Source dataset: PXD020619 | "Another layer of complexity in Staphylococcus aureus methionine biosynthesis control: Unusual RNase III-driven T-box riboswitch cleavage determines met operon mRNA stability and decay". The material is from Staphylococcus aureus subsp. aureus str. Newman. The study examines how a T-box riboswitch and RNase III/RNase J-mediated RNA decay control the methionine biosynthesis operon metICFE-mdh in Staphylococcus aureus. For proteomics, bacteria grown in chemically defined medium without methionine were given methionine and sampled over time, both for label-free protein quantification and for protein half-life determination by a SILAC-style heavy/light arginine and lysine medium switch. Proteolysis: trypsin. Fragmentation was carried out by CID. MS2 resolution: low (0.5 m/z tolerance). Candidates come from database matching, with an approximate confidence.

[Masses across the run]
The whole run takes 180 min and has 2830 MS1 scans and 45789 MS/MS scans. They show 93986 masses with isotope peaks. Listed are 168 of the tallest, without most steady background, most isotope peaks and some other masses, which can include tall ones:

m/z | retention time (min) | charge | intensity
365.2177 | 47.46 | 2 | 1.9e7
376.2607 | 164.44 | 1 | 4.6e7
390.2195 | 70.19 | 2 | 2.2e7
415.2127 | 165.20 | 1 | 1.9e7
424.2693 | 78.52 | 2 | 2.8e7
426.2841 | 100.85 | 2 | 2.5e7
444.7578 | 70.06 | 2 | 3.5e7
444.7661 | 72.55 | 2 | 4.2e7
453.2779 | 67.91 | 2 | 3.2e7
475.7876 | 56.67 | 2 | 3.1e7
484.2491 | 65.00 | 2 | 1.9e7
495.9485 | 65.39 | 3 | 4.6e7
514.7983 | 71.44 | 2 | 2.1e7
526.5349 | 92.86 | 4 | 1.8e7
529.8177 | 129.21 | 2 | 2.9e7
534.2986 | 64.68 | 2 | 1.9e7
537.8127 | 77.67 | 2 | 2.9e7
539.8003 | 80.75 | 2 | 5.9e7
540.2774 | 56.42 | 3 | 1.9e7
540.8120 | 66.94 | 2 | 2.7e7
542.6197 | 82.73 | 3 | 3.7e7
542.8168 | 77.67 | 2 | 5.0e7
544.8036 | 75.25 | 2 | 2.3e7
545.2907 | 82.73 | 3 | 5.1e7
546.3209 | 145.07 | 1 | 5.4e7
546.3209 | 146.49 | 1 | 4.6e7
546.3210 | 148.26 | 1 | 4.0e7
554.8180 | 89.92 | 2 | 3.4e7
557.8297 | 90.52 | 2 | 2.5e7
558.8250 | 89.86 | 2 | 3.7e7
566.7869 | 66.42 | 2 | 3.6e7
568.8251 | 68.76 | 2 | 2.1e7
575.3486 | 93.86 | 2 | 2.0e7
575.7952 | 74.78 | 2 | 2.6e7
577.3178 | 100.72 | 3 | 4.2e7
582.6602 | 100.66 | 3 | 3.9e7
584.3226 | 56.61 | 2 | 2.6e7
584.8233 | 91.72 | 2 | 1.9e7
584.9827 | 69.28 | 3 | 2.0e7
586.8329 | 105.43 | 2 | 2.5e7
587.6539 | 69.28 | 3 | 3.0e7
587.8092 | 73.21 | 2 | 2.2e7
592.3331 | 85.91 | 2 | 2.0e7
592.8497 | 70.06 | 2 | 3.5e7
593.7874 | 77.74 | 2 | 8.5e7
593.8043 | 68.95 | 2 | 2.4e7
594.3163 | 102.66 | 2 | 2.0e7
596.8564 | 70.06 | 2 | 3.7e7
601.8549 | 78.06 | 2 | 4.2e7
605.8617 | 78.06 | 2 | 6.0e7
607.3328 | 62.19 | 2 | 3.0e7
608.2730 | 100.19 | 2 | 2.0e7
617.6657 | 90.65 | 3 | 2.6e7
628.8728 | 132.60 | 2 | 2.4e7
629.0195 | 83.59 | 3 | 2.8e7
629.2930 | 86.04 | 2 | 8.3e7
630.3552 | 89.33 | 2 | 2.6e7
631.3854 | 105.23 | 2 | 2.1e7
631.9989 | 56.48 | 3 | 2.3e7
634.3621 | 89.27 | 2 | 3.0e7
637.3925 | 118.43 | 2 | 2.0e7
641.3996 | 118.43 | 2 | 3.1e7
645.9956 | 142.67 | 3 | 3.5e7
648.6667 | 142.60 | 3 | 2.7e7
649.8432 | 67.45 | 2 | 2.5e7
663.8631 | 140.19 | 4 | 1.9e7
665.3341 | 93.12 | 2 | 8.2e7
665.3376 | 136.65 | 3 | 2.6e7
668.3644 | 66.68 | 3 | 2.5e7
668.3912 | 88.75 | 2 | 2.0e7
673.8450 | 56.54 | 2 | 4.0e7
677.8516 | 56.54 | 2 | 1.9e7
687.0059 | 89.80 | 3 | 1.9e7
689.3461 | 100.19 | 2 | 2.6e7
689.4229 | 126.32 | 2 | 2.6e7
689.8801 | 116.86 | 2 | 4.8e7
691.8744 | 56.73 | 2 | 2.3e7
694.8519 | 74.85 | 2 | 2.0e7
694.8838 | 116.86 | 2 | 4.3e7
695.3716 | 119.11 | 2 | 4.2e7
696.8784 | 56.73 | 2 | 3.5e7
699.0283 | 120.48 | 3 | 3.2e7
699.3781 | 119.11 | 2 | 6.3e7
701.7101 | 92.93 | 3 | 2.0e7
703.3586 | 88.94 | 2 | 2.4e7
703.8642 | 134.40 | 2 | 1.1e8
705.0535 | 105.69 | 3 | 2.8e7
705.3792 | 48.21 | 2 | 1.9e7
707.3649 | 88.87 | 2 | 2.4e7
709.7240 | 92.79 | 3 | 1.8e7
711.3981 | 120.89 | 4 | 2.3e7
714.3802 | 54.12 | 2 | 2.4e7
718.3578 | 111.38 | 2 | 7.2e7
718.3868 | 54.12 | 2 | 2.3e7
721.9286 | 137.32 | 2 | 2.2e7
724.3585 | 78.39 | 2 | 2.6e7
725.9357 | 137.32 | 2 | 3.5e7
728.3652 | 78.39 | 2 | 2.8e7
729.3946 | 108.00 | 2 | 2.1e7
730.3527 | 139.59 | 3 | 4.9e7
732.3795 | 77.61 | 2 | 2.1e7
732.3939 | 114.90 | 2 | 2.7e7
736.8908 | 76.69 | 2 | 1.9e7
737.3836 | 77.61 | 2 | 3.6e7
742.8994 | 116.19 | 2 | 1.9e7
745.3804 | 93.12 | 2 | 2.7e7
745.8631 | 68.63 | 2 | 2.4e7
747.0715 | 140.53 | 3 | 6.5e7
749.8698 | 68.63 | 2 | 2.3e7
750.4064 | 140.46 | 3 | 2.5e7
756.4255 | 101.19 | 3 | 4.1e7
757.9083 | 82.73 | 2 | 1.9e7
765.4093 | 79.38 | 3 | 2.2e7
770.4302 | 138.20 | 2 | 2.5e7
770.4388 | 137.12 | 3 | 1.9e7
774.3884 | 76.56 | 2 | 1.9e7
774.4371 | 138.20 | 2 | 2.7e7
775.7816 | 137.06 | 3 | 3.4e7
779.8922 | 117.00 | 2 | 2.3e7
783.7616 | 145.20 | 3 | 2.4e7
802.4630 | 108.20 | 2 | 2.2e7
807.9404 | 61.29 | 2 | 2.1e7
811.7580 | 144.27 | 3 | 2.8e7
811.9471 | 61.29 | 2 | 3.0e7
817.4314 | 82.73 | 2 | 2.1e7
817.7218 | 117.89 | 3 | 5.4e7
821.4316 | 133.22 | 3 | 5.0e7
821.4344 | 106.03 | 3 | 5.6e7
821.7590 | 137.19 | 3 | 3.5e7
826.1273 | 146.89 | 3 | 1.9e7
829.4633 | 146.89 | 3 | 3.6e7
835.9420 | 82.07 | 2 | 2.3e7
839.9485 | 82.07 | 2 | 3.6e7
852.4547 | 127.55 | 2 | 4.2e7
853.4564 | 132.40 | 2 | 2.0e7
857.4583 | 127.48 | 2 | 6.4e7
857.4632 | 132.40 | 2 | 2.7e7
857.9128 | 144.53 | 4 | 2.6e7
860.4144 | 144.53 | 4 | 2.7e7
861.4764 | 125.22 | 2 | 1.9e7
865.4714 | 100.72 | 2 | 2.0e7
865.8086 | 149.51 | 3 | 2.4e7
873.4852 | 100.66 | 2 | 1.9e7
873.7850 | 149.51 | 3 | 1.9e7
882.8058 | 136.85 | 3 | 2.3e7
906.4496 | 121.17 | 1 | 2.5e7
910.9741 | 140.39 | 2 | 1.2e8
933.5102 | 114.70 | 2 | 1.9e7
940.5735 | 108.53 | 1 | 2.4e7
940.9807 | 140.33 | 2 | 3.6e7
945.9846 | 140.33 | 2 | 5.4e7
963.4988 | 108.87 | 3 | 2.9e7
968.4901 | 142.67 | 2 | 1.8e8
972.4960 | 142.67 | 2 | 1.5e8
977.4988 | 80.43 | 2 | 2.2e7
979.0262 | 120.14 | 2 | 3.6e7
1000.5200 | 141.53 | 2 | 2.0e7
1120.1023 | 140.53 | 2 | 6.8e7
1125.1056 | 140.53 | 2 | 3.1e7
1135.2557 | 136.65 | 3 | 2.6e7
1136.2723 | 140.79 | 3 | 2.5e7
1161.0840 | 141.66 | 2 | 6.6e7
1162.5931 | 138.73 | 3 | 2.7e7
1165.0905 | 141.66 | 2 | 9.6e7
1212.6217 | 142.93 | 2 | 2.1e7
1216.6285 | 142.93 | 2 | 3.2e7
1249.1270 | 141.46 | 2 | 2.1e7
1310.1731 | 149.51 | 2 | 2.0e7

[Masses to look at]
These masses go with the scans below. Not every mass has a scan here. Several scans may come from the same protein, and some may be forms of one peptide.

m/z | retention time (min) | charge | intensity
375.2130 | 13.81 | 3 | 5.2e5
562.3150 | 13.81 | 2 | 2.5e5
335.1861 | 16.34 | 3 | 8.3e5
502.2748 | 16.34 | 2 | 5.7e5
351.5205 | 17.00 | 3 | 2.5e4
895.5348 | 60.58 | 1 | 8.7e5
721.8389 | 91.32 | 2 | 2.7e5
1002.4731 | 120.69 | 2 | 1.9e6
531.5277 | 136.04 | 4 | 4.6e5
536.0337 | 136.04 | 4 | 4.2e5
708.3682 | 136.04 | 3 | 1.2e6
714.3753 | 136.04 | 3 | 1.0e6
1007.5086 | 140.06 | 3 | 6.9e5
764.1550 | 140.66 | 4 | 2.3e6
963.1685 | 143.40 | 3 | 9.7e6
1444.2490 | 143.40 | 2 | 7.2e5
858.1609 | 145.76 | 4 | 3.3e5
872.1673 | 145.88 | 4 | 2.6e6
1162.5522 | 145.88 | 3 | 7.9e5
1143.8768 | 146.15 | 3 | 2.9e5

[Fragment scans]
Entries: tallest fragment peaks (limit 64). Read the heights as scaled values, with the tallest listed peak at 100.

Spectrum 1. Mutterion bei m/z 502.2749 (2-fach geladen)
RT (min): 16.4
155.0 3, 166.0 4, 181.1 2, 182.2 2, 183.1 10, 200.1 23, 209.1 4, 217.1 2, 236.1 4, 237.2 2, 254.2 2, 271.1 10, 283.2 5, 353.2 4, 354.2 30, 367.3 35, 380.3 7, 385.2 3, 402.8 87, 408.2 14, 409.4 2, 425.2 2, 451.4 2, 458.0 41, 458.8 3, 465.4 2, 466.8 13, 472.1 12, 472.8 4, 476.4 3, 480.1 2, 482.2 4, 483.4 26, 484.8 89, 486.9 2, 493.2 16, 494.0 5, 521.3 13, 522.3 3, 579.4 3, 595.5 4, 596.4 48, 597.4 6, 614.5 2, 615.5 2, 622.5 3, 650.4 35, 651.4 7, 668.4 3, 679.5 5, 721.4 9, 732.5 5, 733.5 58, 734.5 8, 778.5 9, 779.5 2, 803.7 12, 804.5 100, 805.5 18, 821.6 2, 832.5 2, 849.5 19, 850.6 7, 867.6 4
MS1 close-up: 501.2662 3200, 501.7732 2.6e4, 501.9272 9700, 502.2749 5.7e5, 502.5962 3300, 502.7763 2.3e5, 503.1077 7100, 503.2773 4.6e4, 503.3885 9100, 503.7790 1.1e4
Assignments:
ion	m/z
y1 +K[+8.0142]	155.0
y3 +GA	283.2
y4 +A	354.2
y5 +E	483.4
y6 +I	596.4
y7 +H	733.5
y7++	367.3
y8 +A	804.5
y8++	402.8
y9++ +Q	466.8
b2 +AQ	200.1
b3 +A	271.1
b4 +H	408.2
b5 +I	521.3
b6 +E	650.4
b7 +A	721.4
b8 +G	778.5
b9 +A	849.5
y5-H2O	465.4
y6-NH3	579.4
y9-H2O++	458.0
b2-NH3	183.1
b3-NH3	254.2
b9-NH3	832.5
a4	380.3
precursor-H2O++	493.2
b4 isotope	409.4
b5 isotope	522.3
y6 isotope	597.4
b6 isotope	651.4
y7 isotope	734.5
b8 isotope	779.5
y8 isotope	805.5
b9 isotope	850.6
Best match: AQAHIEAGAK[+8.0142], very high
Source protein: Glyceraldehyde-3-phosphate dehydrogenase (gapA, P0A038)

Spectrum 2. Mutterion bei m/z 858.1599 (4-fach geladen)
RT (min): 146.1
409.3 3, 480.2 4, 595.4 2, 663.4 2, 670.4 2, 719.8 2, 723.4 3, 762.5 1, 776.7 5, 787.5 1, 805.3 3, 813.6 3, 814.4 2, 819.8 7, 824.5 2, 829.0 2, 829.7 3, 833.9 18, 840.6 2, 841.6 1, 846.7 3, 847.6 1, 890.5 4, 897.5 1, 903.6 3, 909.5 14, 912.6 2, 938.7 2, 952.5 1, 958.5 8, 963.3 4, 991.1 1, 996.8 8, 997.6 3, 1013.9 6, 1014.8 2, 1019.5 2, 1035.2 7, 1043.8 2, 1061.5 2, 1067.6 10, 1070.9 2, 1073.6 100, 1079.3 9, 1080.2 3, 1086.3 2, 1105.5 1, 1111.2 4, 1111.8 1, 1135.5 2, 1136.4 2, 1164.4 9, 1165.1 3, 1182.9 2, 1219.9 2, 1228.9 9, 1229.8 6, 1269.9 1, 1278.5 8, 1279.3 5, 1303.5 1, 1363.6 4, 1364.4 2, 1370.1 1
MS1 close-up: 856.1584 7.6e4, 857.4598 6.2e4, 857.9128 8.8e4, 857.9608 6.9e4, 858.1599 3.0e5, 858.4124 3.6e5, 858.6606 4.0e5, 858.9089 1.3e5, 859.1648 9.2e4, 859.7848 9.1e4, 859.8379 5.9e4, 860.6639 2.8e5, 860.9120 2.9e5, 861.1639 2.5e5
Assignments:
ion	m/z
y3 +PHR	409.3
y4 +A	480.2
y5 +D	595.4
y6 +Q	723.4
y7 +T	824.5
y9 +QN[+0.9840]	1067.6
y19++	1079.3
y22++ +EGL	1228.9
y23++ +V	1278.5
y25++ +GL	1363.6
y25+++	909.5
y26+++ +F	958.5
y29+++ +NDD	1073.6
y21++ or y10-H2O	1164.4
Best match: VLNDDFGLVEGLMTTIHAYTGDQN[+0.9840]TQDAPHR, low or VLNDDFGLVEGLMTTIHAYTGDQ[+0.9840]NTQDAPHR, very low or VLNDDFGLVEGLMTTIHAYTGDQNTQDAPHR as its M+1 isotope, very low or VLN[+0.9840]DDFGLVEGLMTTIHAYTGDQNTQDAPHR, very low
Source protein: Glyceraldehyde-3-phosphate dehydrogenase (gapA, P0A038), if the peptide is right

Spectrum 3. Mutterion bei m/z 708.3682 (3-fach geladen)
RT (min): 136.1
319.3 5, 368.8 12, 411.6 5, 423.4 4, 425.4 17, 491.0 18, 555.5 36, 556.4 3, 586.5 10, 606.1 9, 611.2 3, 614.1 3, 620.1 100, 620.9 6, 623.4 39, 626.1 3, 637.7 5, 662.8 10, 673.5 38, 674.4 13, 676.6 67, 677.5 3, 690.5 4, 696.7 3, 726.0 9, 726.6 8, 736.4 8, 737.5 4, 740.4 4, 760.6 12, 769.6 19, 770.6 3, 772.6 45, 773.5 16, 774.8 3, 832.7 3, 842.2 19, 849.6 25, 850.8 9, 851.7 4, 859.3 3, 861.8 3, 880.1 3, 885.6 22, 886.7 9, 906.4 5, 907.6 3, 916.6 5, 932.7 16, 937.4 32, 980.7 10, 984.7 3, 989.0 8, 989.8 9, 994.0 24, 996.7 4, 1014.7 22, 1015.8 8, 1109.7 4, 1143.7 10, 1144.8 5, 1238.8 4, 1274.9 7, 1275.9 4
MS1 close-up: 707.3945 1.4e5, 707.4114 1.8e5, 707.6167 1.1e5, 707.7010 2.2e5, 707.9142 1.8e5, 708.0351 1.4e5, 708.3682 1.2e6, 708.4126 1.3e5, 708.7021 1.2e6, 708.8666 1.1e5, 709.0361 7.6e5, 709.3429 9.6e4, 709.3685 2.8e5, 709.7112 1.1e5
Assignments:
ion	m/z
y3 +YLK	423.4
y4 +Y	586.5
y5 +S	673.5
y6 +V	772.6
y7 +L	885.6
y8 +E	1014.7
y9 +E	1143.7
y15++	937.4
y16++ +I	994.0
y16+++	662.8
b5++	319.3
b6 +V	736.4
b6++	368.8
b7 +I	849.6
b7++	425.4
b8++ +M	491.0
b9 +E	1109.7
b9++	555.5
b10 +E	1238.8
b10++	620.1
b11++ +L	676.6
b12++ +V	726.0
b13++ +S	769.6
b15++ +YY	932.7
b16++ +L	989.0
y8-H2O	996.7
y16-H2O++	984.7
b13-H2O++	760.6
b14-H2O++	842.2
y5 isotope	674.4
b6 isotope	737.5
y6 isotope	773.5
b7 isotope	850.8
y7 isotope	886.7
y8 isotope	1015.8
y9 isotope	1144.8
Best match: HIDRDVIMEELVSYYLK, very high
Source protein: UPF0297 protein NWMN_1518 (NWMN_1518, A6QHF8)

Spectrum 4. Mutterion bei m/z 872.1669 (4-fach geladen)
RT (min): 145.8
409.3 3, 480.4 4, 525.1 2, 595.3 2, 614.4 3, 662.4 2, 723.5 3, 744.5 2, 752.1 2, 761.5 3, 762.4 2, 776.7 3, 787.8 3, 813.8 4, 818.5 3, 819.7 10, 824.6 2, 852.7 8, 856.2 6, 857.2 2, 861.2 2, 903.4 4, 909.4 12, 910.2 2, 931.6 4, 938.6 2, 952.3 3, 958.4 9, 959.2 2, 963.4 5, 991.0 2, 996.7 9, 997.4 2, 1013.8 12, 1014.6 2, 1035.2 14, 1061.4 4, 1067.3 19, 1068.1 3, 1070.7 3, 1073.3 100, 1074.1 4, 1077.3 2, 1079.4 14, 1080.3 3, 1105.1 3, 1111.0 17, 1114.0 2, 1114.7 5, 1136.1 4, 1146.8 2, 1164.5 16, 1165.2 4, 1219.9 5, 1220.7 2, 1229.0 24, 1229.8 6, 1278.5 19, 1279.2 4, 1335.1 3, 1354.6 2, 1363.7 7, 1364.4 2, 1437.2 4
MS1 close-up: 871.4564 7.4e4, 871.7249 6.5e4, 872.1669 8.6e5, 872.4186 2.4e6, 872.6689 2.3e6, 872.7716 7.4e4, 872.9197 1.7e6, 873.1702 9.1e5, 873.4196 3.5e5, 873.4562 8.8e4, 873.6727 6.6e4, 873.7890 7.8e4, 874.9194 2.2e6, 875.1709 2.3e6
Assignments:
ion	m/z
y3 +PHR	409.3
y4 +A	480.4
y5 +D	595.3
y6 +Q	723.5
y7 +T	824.6
y8 +N	938.6
y18++	1013.8
y19++ +M	1079.4
y22++ +EGL	1229.0
y22+++	819.7
y23++ +V	1278.5
y25+++ +GL	909.4
y26+++ +F	958.4
y27+++ +D	996.7
y28+++ +D	1035.2
y29+++ +N	1073.3
y30+++ +L	1111.0
b5	614.4
b6 +F	761.5
b7 +G	818.5
b8 +L	931.6
y29-NH3+++ or y29-H2O+++	1067.3
y10-NH3 or y21++	1164.5
b6 isotope	762.4
Best match: [+57.0215]-VLNDDFGLVEGLMTTIHAYTGDQNTQDAPHR, high
Source protein: Glyceraldehyde-3-phosphate dehydrogenase (gapA, P0A038)

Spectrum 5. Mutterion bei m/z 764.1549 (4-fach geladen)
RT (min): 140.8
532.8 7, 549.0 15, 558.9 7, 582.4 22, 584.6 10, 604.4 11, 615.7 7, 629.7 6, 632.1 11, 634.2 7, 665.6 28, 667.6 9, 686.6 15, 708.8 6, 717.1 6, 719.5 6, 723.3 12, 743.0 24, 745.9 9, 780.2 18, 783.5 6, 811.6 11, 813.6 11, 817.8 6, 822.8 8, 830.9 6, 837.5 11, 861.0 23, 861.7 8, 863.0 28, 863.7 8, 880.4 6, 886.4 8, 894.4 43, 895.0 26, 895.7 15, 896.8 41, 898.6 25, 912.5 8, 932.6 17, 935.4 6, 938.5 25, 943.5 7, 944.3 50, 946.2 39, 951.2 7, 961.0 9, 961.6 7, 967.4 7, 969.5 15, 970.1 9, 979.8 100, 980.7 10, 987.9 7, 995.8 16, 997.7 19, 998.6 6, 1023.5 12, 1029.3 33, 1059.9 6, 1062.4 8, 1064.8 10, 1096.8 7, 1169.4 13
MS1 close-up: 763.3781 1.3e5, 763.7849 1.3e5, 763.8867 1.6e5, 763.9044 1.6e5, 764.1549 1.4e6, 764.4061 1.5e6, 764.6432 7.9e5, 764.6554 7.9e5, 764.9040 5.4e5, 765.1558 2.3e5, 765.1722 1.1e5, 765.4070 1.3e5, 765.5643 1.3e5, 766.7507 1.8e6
Assignments:
ion	m/z
y14++	811.6
y15++ +V	861.0
y16++ +A	896.8
y17++ +V	946.2
y18++ +V	995.8
b8	935.4
b10++ +EV	582.4
b11++ +V	632.1
b12++ +A	667.6
b13++ +V	717.1
b17++	938.5
Best match: R[+10.0083]IQEVEGLEVVAVNDLTDDDMLAHLLK[+8.0142], moderate
Source protein: Glyceraldehyde-3-phosphate dehydrogenase (gapA, P0A038), if the peptide is right

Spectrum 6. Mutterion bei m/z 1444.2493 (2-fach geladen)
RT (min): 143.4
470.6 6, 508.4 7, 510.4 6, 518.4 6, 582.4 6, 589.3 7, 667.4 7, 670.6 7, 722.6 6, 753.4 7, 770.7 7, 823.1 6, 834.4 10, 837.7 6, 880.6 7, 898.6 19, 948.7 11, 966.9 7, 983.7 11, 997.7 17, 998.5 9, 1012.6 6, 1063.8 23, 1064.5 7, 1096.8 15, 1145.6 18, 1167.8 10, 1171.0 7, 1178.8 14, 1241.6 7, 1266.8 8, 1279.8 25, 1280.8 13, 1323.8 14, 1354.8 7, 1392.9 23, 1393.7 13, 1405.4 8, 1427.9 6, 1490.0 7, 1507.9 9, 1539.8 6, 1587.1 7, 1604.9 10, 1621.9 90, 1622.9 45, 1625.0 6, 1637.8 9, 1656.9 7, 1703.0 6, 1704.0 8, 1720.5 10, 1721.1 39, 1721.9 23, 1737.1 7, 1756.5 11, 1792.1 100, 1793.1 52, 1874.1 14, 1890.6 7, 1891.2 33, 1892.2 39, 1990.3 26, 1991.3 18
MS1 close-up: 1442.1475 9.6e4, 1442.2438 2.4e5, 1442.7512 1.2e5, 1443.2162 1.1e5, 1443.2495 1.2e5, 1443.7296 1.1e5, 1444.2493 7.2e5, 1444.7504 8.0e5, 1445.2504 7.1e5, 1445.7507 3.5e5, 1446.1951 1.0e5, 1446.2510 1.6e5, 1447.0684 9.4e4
Assignments:
ion	m/z
y4	518.4
y8	948.7
y9 +D	1063.8
y10 +D	1178.8
y11 +T	1279.8
y12 +L	1392.9
y13 +D	1507.9
y14 +N	1621.9
y15 +V	1721.1
y16 +A	1792.1
y17 +V	1891.2
y18 +V	1990.3
y24++	1323.8
b8	898.6
b9 +V	997.7
b10 +V	1096.8
b11 +A	1167.8
b12 +V	1266.8
y13-H2O	1490.0
y14-NH3	1604.9
y15-H2O	1703.0
y15-NH3	1704.0
y17-NH3	1874.1
b5-NH3	582.4
b8-H2O	880.6
b9 isotope	998.5
y11 isotope	1280.8
y12 isotope	1393.7
y14 isotope	1622.9
y15 isotope	1721.9
y16 isotope	1793.1
y17 isotope	1892.2
y18 isotope	1991.3
Best match: IQEVEGLEVVAVNDLTDDDMLAHLLK[+8.0142], very high
Source protein: Glyceraldehyde-3-phosphate dehydrogenase (gapA, P0A038)

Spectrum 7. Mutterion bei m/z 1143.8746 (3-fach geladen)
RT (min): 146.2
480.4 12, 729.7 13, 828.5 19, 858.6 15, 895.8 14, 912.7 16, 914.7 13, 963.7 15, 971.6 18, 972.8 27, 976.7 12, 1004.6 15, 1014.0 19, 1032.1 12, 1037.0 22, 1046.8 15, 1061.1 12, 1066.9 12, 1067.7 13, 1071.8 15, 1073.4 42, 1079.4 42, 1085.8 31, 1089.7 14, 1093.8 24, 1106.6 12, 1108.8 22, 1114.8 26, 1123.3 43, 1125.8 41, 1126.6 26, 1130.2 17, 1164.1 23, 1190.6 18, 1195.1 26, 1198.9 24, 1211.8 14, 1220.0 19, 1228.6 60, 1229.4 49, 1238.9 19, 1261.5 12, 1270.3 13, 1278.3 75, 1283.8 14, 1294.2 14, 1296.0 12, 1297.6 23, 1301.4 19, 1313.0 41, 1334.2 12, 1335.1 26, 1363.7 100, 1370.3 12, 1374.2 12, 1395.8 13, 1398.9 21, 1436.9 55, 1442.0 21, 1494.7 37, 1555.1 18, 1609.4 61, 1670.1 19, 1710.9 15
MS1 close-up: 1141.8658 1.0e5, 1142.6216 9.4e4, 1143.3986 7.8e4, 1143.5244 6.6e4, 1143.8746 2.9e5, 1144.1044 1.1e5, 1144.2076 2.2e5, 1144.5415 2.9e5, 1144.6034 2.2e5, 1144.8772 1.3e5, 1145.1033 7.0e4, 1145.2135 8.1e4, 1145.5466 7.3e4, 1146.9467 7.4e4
Assignments:
ion	m/z
y4	480.4
y17++	963.7
y18++ +T	1014.0
y19++ +M	1079.4
y23++	1278.3
y24++ +L	1335.1
y25++ +G	1363.7
y26++ +F	1436.9
y27++ +D	1494.7
y29++ +ND	1609.4
y29+++	1073.4
b30+++	1085.8
Best match: VLNDDFGLVEGLMTTIHAYTGDQN[+0.9840]TQDAPHR, low or VLNDDFGLVEGLMTTIHAYTGDQNTQ[+0.9840]DAPHR, very low or VLNDDFGLVEGLMTTIHAYTGDQ[+0.9840]NTQDAPHR, very low
Source protein: Glyceraldehyde-3-phosphate dehydrogenase (gapA, P0A038)

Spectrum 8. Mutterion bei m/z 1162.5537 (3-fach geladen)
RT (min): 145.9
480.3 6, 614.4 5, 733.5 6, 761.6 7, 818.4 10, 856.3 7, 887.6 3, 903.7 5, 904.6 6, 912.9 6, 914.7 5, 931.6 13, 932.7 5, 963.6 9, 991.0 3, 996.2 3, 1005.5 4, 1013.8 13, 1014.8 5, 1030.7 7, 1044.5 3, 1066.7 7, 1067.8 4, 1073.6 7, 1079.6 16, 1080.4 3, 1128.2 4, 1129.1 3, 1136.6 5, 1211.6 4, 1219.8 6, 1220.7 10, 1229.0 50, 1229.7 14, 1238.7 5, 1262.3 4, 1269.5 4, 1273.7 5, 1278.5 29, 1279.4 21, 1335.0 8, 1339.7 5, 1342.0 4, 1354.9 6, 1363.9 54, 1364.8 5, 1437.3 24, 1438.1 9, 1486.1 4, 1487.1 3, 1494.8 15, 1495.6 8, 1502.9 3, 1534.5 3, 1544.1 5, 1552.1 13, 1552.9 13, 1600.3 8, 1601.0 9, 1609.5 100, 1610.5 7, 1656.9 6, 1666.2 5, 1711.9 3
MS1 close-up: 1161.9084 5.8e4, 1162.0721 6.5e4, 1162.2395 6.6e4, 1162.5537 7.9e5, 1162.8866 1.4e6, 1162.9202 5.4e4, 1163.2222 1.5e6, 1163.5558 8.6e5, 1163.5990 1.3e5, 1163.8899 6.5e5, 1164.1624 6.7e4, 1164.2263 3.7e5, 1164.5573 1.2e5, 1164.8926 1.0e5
Assignments:
ion	m/z
y9	1066.7
y11 +GD	1238.7
y12 +T	1339.7
y13 +Y	1502.9
y15++ +HA	856.3
y18++ +TTI	1013.8
y22++	1229.0
y23++ +V	1278.5
y24++ +L	1335.0
y28++	1552.1
b5	614.4
b6 +F	761.6
b7 +G	818.4
b8 +L	931.6
b9 +V	1030.7
y11-H2O	1220.7
b8-NH3	914.7
b8 isotope	932.7
y9 isotope	1067.8
Best match: [+57.0215]-VLNDDFGLVEGLMTTIHAYTGDQNTQDAPHR, low
Source protein: Glyceraldehyde-3-phosphate dehydrogenase (gapA, P0A038), if the peptide is right

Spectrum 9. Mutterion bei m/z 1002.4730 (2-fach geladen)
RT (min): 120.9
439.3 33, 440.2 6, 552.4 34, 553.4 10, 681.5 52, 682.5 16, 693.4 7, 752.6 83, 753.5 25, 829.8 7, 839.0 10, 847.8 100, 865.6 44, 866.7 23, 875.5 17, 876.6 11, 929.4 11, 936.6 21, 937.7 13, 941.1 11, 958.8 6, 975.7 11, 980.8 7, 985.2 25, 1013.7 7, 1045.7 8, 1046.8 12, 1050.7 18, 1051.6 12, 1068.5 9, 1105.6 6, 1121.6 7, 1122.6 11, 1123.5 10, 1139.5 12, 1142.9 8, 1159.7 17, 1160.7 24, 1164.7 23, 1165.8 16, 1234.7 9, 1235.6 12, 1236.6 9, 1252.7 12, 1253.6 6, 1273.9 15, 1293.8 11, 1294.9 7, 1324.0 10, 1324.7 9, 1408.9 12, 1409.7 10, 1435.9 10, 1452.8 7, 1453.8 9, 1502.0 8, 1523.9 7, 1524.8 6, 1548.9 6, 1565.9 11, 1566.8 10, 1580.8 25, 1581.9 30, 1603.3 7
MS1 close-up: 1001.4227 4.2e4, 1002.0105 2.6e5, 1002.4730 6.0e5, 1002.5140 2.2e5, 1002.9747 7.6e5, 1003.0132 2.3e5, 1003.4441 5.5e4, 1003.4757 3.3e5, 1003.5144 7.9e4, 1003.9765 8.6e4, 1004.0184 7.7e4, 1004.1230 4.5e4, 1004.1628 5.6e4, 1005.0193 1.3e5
Assignments:
ion	m/z
y3 +TYR	439.3
y4 +I	552.4
y5 +E	681.5
y6 +A	752.6
y7 +L	865.6
y8 +A	936.6
y9 +N	1050.7
y10 +N	1164.7
y11 +E	1293.8
y12 +D	1408.9
y13 +D	1523.9
y14 +G	1580.8
y15++ +I	847.8
b9	1068.5
b10 +A	1139.5
b11 +L	1252.7
b13 +AE	1452.8
b14 +I	1565.9
b6-H2O	693.4
b10-H2O	1121.6
b10-NH3	1122.6
b11-H2O	1234.7
b11-NH3	1235.6
b14-NH3	1548.9
y3 isotope	440.2
y4 isotope	553.4
y5 isotope	682.5
y6 isotope	753.5
y7 isotope	866.7
y8 isotope	937.7
y9 isotope	1051.6
y10 isotope	1165.8
b11-NH3 isotope	1236.6
b11 isotope	1253.6
y11 isotope	1294.9
y12 isotope	1409.7
y13 isotope	1524.8
b14 isotope	1566.8
y14 isotope	1581.9
Best match: FYIGDDENNALAEITYR, very high
Source protein: Acetyltransferase, GNAT family protein (NWMN_2419, A0A0H3KAG0)

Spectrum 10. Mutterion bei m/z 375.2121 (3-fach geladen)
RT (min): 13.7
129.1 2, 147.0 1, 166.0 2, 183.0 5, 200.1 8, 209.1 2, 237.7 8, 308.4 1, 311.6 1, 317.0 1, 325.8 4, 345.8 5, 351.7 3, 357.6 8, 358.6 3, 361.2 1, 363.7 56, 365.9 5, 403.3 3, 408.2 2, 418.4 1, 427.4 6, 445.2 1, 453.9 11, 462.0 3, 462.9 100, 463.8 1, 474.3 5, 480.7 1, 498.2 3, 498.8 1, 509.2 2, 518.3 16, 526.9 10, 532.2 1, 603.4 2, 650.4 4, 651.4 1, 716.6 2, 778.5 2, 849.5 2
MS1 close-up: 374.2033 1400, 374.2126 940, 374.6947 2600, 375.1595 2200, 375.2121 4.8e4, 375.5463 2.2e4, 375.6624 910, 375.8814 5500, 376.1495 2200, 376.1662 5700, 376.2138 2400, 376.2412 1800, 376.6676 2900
Relative to scan 1, the neutral mass is about 120.08 Da heavier. Recurring here: scan 1's b2, b6 and b9. Shifted by that mass, divided by the ion's charge: that scan's y3 to 403.3 (y4 here), y4 to 474.3 (y5 here), y5 to 603.4 (y6 here), y7++ to 427.4 (y8++ here), y8++ to 462.9 (y9++ here).
Assignments:
ion	m/z
y4	403.3
y5 +A	474.3
y5++	237.7
y6 +E	603.4
y8++ +HI	427.4
y9++ +A	462.9
y10++ +Q	526.9
b2 +AQ	200.1
b6	650.4
b6++	325.8
b9 +AGA	849.5
y9-H2O++	453.9
b2-NH3	183.0
b6 isotope	651.4
Best match: AQAHIEAGAKK, very high
Source protein: Glyceraldehyde-3-phosphate dehydrogenase (gapA, P0A038)

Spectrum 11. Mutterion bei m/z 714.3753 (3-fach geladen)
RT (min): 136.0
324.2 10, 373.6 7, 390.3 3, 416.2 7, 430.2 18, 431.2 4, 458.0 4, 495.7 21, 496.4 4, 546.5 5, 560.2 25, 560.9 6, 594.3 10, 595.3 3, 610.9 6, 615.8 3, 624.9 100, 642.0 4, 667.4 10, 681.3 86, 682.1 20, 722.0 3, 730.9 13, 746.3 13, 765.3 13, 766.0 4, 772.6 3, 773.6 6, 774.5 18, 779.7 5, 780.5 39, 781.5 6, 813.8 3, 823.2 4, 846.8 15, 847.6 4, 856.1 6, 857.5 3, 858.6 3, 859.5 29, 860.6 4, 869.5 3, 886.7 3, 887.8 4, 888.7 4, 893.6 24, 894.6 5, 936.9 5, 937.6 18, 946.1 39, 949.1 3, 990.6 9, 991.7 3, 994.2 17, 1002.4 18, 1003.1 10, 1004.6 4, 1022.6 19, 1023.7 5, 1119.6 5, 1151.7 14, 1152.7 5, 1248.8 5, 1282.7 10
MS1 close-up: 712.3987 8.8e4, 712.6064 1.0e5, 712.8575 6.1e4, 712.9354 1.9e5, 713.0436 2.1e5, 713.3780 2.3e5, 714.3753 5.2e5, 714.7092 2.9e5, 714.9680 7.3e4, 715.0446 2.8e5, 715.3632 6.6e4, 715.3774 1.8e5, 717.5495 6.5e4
Assignments:
ion	m/z
y4	594.3
y6 +VS	780.5
y7 +L	893.6
y8 +E	1022.6
y9 +E	1151.7
y10 +M	1282.7
y10++	642.0
y15++	946.1
y16++ +I	1002.4
b5++	324.2
b6 +V	746.3
b7 +I	859.5
b7++	430.2
b8 +M	990.6
b8++	495.7
b9 +E	1119.6
b9++	560.2
b10++ +E	624.9
b12++ +LV	730.9
b13++ +S	774.5
b14++ +Y	856.1
b15++ +Y	937.6
b16++ +L	994.2
y8-H2O	1004.6
b10-H2O++	615.8
y5 or b11++	681.3
y4 isotope	595.3
y6 isotope	781.5
b7 isotope	860.6
y7 isotope	894.6
b8 isotope	991.7
y8 isotope	1023.7
y9 isotope	1152.7
Best match: HIDR[+10.0083]DVIMEELVSYYLK[+8.0142], very high
Source protein: UPF0297 protein NWMN_1518 (NWMN_1518, A6QHF8)

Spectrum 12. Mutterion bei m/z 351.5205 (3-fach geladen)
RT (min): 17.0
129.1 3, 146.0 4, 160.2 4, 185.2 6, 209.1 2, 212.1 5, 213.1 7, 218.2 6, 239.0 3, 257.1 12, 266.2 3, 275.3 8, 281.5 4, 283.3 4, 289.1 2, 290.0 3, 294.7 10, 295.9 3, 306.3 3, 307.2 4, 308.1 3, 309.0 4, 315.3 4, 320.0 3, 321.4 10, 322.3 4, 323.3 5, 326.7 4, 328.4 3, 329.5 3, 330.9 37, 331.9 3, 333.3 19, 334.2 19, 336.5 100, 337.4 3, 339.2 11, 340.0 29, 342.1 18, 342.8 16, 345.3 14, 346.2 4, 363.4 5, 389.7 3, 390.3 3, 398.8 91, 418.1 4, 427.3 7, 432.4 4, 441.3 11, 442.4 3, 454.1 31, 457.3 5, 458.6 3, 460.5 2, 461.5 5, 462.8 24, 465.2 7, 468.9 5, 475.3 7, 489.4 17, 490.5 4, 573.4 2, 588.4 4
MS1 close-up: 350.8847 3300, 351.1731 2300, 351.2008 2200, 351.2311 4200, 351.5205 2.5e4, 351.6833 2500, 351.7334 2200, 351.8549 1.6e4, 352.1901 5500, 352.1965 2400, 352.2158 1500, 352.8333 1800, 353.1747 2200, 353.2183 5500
Assignments:
ion	m/z
y2 +AK	218.2
y3 +G	275.3
y5 +EA	475.3
y6 +I	588.4
y6++	294.7
y8++ +AH	398.8
y9++ +Q	462.8
b2 +[+57.0215]-AQ	257.1
b4 +AH	465.2
b9++	454.1
b6-H2O++	345.3
Best match: [+57.0215]-AQAHIEAGAK, high
Source protein: Glyceraldehyde-3-phosphate dehydrogenase (gapA, P0A038)

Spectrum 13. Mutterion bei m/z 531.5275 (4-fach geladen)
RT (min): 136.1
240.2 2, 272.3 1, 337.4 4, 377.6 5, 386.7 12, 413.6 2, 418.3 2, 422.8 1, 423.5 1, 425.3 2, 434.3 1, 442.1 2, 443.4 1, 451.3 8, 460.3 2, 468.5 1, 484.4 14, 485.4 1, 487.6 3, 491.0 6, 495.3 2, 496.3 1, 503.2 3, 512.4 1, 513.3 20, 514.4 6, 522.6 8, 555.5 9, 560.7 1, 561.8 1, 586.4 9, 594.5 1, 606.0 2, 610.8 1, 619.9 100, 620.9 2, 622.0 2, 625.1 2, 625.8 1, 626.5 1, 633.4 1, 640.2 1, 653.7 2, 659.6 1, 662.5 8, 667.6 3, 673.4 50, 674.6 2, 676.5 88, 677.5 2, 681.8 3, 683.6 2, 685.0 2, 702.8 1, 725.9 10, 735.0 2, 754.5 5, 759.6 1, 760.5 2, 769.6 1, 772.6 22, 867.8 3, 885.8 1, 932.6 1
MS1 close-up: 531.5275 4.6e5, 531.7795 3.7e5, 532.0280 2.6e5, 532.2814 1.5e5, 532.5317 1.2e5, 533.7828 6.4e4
The same neutral mass as scan 3, in a different charge state and at about the same time. Recurring here: scan 3's b8++, b9++, b10++, b11++, b12++, y4, y5 and y6.
Assignments:
ion	m/z
y4	586.4
y5 +S	673.4
y5++	337.4
y6 +V	772.6
y6++	386.7
b8++	491.0
b9++ +E	555.5
b10++ +E	619.9
b11++ +L	676.5
b12++ +V	725.9
b12+++	484.4
b13+++ +S	513.3
y6-H2O	754.5
b11-H2O++	667.6
b13-H2O++	760.5
y5 isotope	674.6
Best match: HIDRDVIMEELVSYYLK, very high
Source protein: UPF0297 protein NWMN_1518 (NWMN_1518, A6QHF8)

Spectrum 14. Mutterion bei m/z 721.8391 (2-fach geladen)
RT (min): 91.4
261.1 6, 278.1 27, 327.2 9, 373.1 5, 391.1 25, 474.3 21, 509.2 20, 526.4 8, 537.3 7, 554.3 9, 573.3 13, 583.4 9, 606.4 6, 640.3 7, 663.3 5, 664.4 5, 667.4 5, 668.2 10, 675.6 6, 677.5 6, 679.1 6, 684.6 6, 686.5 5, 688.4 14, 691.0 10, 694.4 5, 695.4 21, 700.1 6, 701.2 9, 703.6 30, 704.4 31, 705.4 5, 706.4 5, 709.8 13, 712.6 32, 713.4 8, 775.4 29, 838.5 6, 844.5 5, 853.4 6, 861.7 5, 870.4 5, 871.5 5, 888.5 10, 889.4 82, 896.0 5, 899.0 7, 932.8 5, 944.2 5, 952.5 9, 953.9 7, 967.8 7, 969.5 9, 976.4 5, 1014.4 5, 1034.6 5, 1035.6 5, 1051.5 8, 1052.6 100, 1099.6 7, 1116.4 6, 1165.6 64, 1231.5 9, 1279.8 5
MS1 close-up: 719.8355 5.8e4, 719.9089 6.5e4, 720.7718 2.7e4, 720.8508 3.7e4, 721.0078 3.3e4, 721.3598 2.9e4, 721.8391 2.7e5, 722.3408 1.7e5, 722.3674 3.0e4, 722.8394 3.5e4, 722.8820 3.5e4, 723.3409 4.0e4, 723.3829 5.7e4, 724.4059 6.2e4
Assignments:
ion	m/z
y3 +DGK[+8.0142]	327.2
y4 +F	474.3
y5 +V	573.3
y6 +D	688.4
y7 +S	775.4
y8 +N	889.4
y9 +Y	1052.6
y10 +L	1165.6
y10++	583.4
b2 +YN	278.1
b3 +L	391.1
b4 +Y	554.3
b5 +N	668.2
b7 +SD	870.4
b8 +V	969.5
b9 +F	1116.4
b10 +D	1231.5
b2-NH3	261.1
b3-H2O	373.1
b4-NH3	537.3
b7-NH3	853.4
b8-NH3	952.5
b9-NH3	1099.6
a4	526.4
precursor-H2O++	712.6
Best match: YNLYNSDVFDGK[+8.0142], very high
Source protein: Enterotoxin type A (sea, A0A0H3KHN8) (or a close relative)

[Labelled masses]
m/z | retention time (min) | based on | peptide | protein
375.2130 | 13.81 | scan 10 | AQAHIEAGAKK | gapA
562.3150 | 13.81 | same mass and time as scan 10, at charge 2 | AQAHIEAGAKK | gapA
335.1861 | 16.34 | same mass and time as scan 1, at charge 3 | AQAHIEAGAK[+8.0142] | gapA
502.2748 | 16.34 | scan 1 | AQAHIEAGAK[+8.0142] | gapA
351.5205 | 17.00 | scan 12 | [+57.0215]-AQAHIEAGAK | gapA
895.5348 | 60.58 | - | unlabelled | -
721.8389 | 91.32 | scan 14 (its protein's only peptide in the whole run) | YNLYNSDVFDGK[+8.0142] | sea (or a close relative) (rests on one peptide)
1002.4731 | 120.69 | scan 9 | FYIGDDENNALAEITYR | Acetyltransferase, GNAT family protein (A0A0H3KAG0)
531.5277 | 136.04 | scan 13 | HIDRDVIMEELVSYYLK | NWMN_1518
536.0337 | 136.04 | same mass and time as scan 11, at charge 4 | HIDR[+10.0083]DVIMEELVSYYLK[+8.0142] | NWMN_1518
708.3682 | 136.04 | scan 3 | HIDRDVIMEELVSYYLK | NWMN_1518
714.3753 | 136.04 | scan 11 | HIDR[+10.0083]DVIMEELVSYYLK[+8.0142] | NWMN_1518
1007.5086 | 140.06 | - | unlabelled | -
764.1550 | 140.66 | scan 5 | R[+10.0083]IQEVEGLEVVAVNDLTDDDMLAHLLK[+8.0142] (uncertain) | gapA, if the peptide is right
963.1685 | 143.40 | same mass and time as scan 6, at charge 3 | IQEVEGLEVVAVNDLTDDDMLAHLLK[+8.0142] | gapA
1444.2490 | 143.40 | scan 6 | IQEVEGLEVVAVNDLTDDDMLAHLLK[+8.0142] | gapA
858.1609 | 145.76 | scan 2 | VLNDDFGLVEGLMTTIHAYTGDQN[+0.9840]TQDAPHR (only a guess) | gapA, if the peptide is right
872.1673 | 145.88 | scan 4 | [+57.0215]-VLNDDFGLVEGLMTTIHAYTGDQNTQDAPHR | gapA
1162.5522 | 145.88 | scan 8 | [+57.0215]-VLNDDFGLVEGLMTTIHAYTGDQNTQDAPHR (only a guess) | gapA, if the peptide is right
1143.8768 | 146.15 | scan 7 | VLNDDFGLVEGLMTTIHAYTGDQN[+0.9840]TQDAPHR (site uncertain) | gapA

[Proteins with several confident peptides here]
- Scans 1, 4, 6, 7, 10 and 12: 4 peptides of Glyceraldehyde-3-phosphate dehydrogenase (gapA, P0A038). These scans cover residues 21-46, 106-116 and 162-192 of its 336 residues. Scans 2, 5 and 8 may belong here too.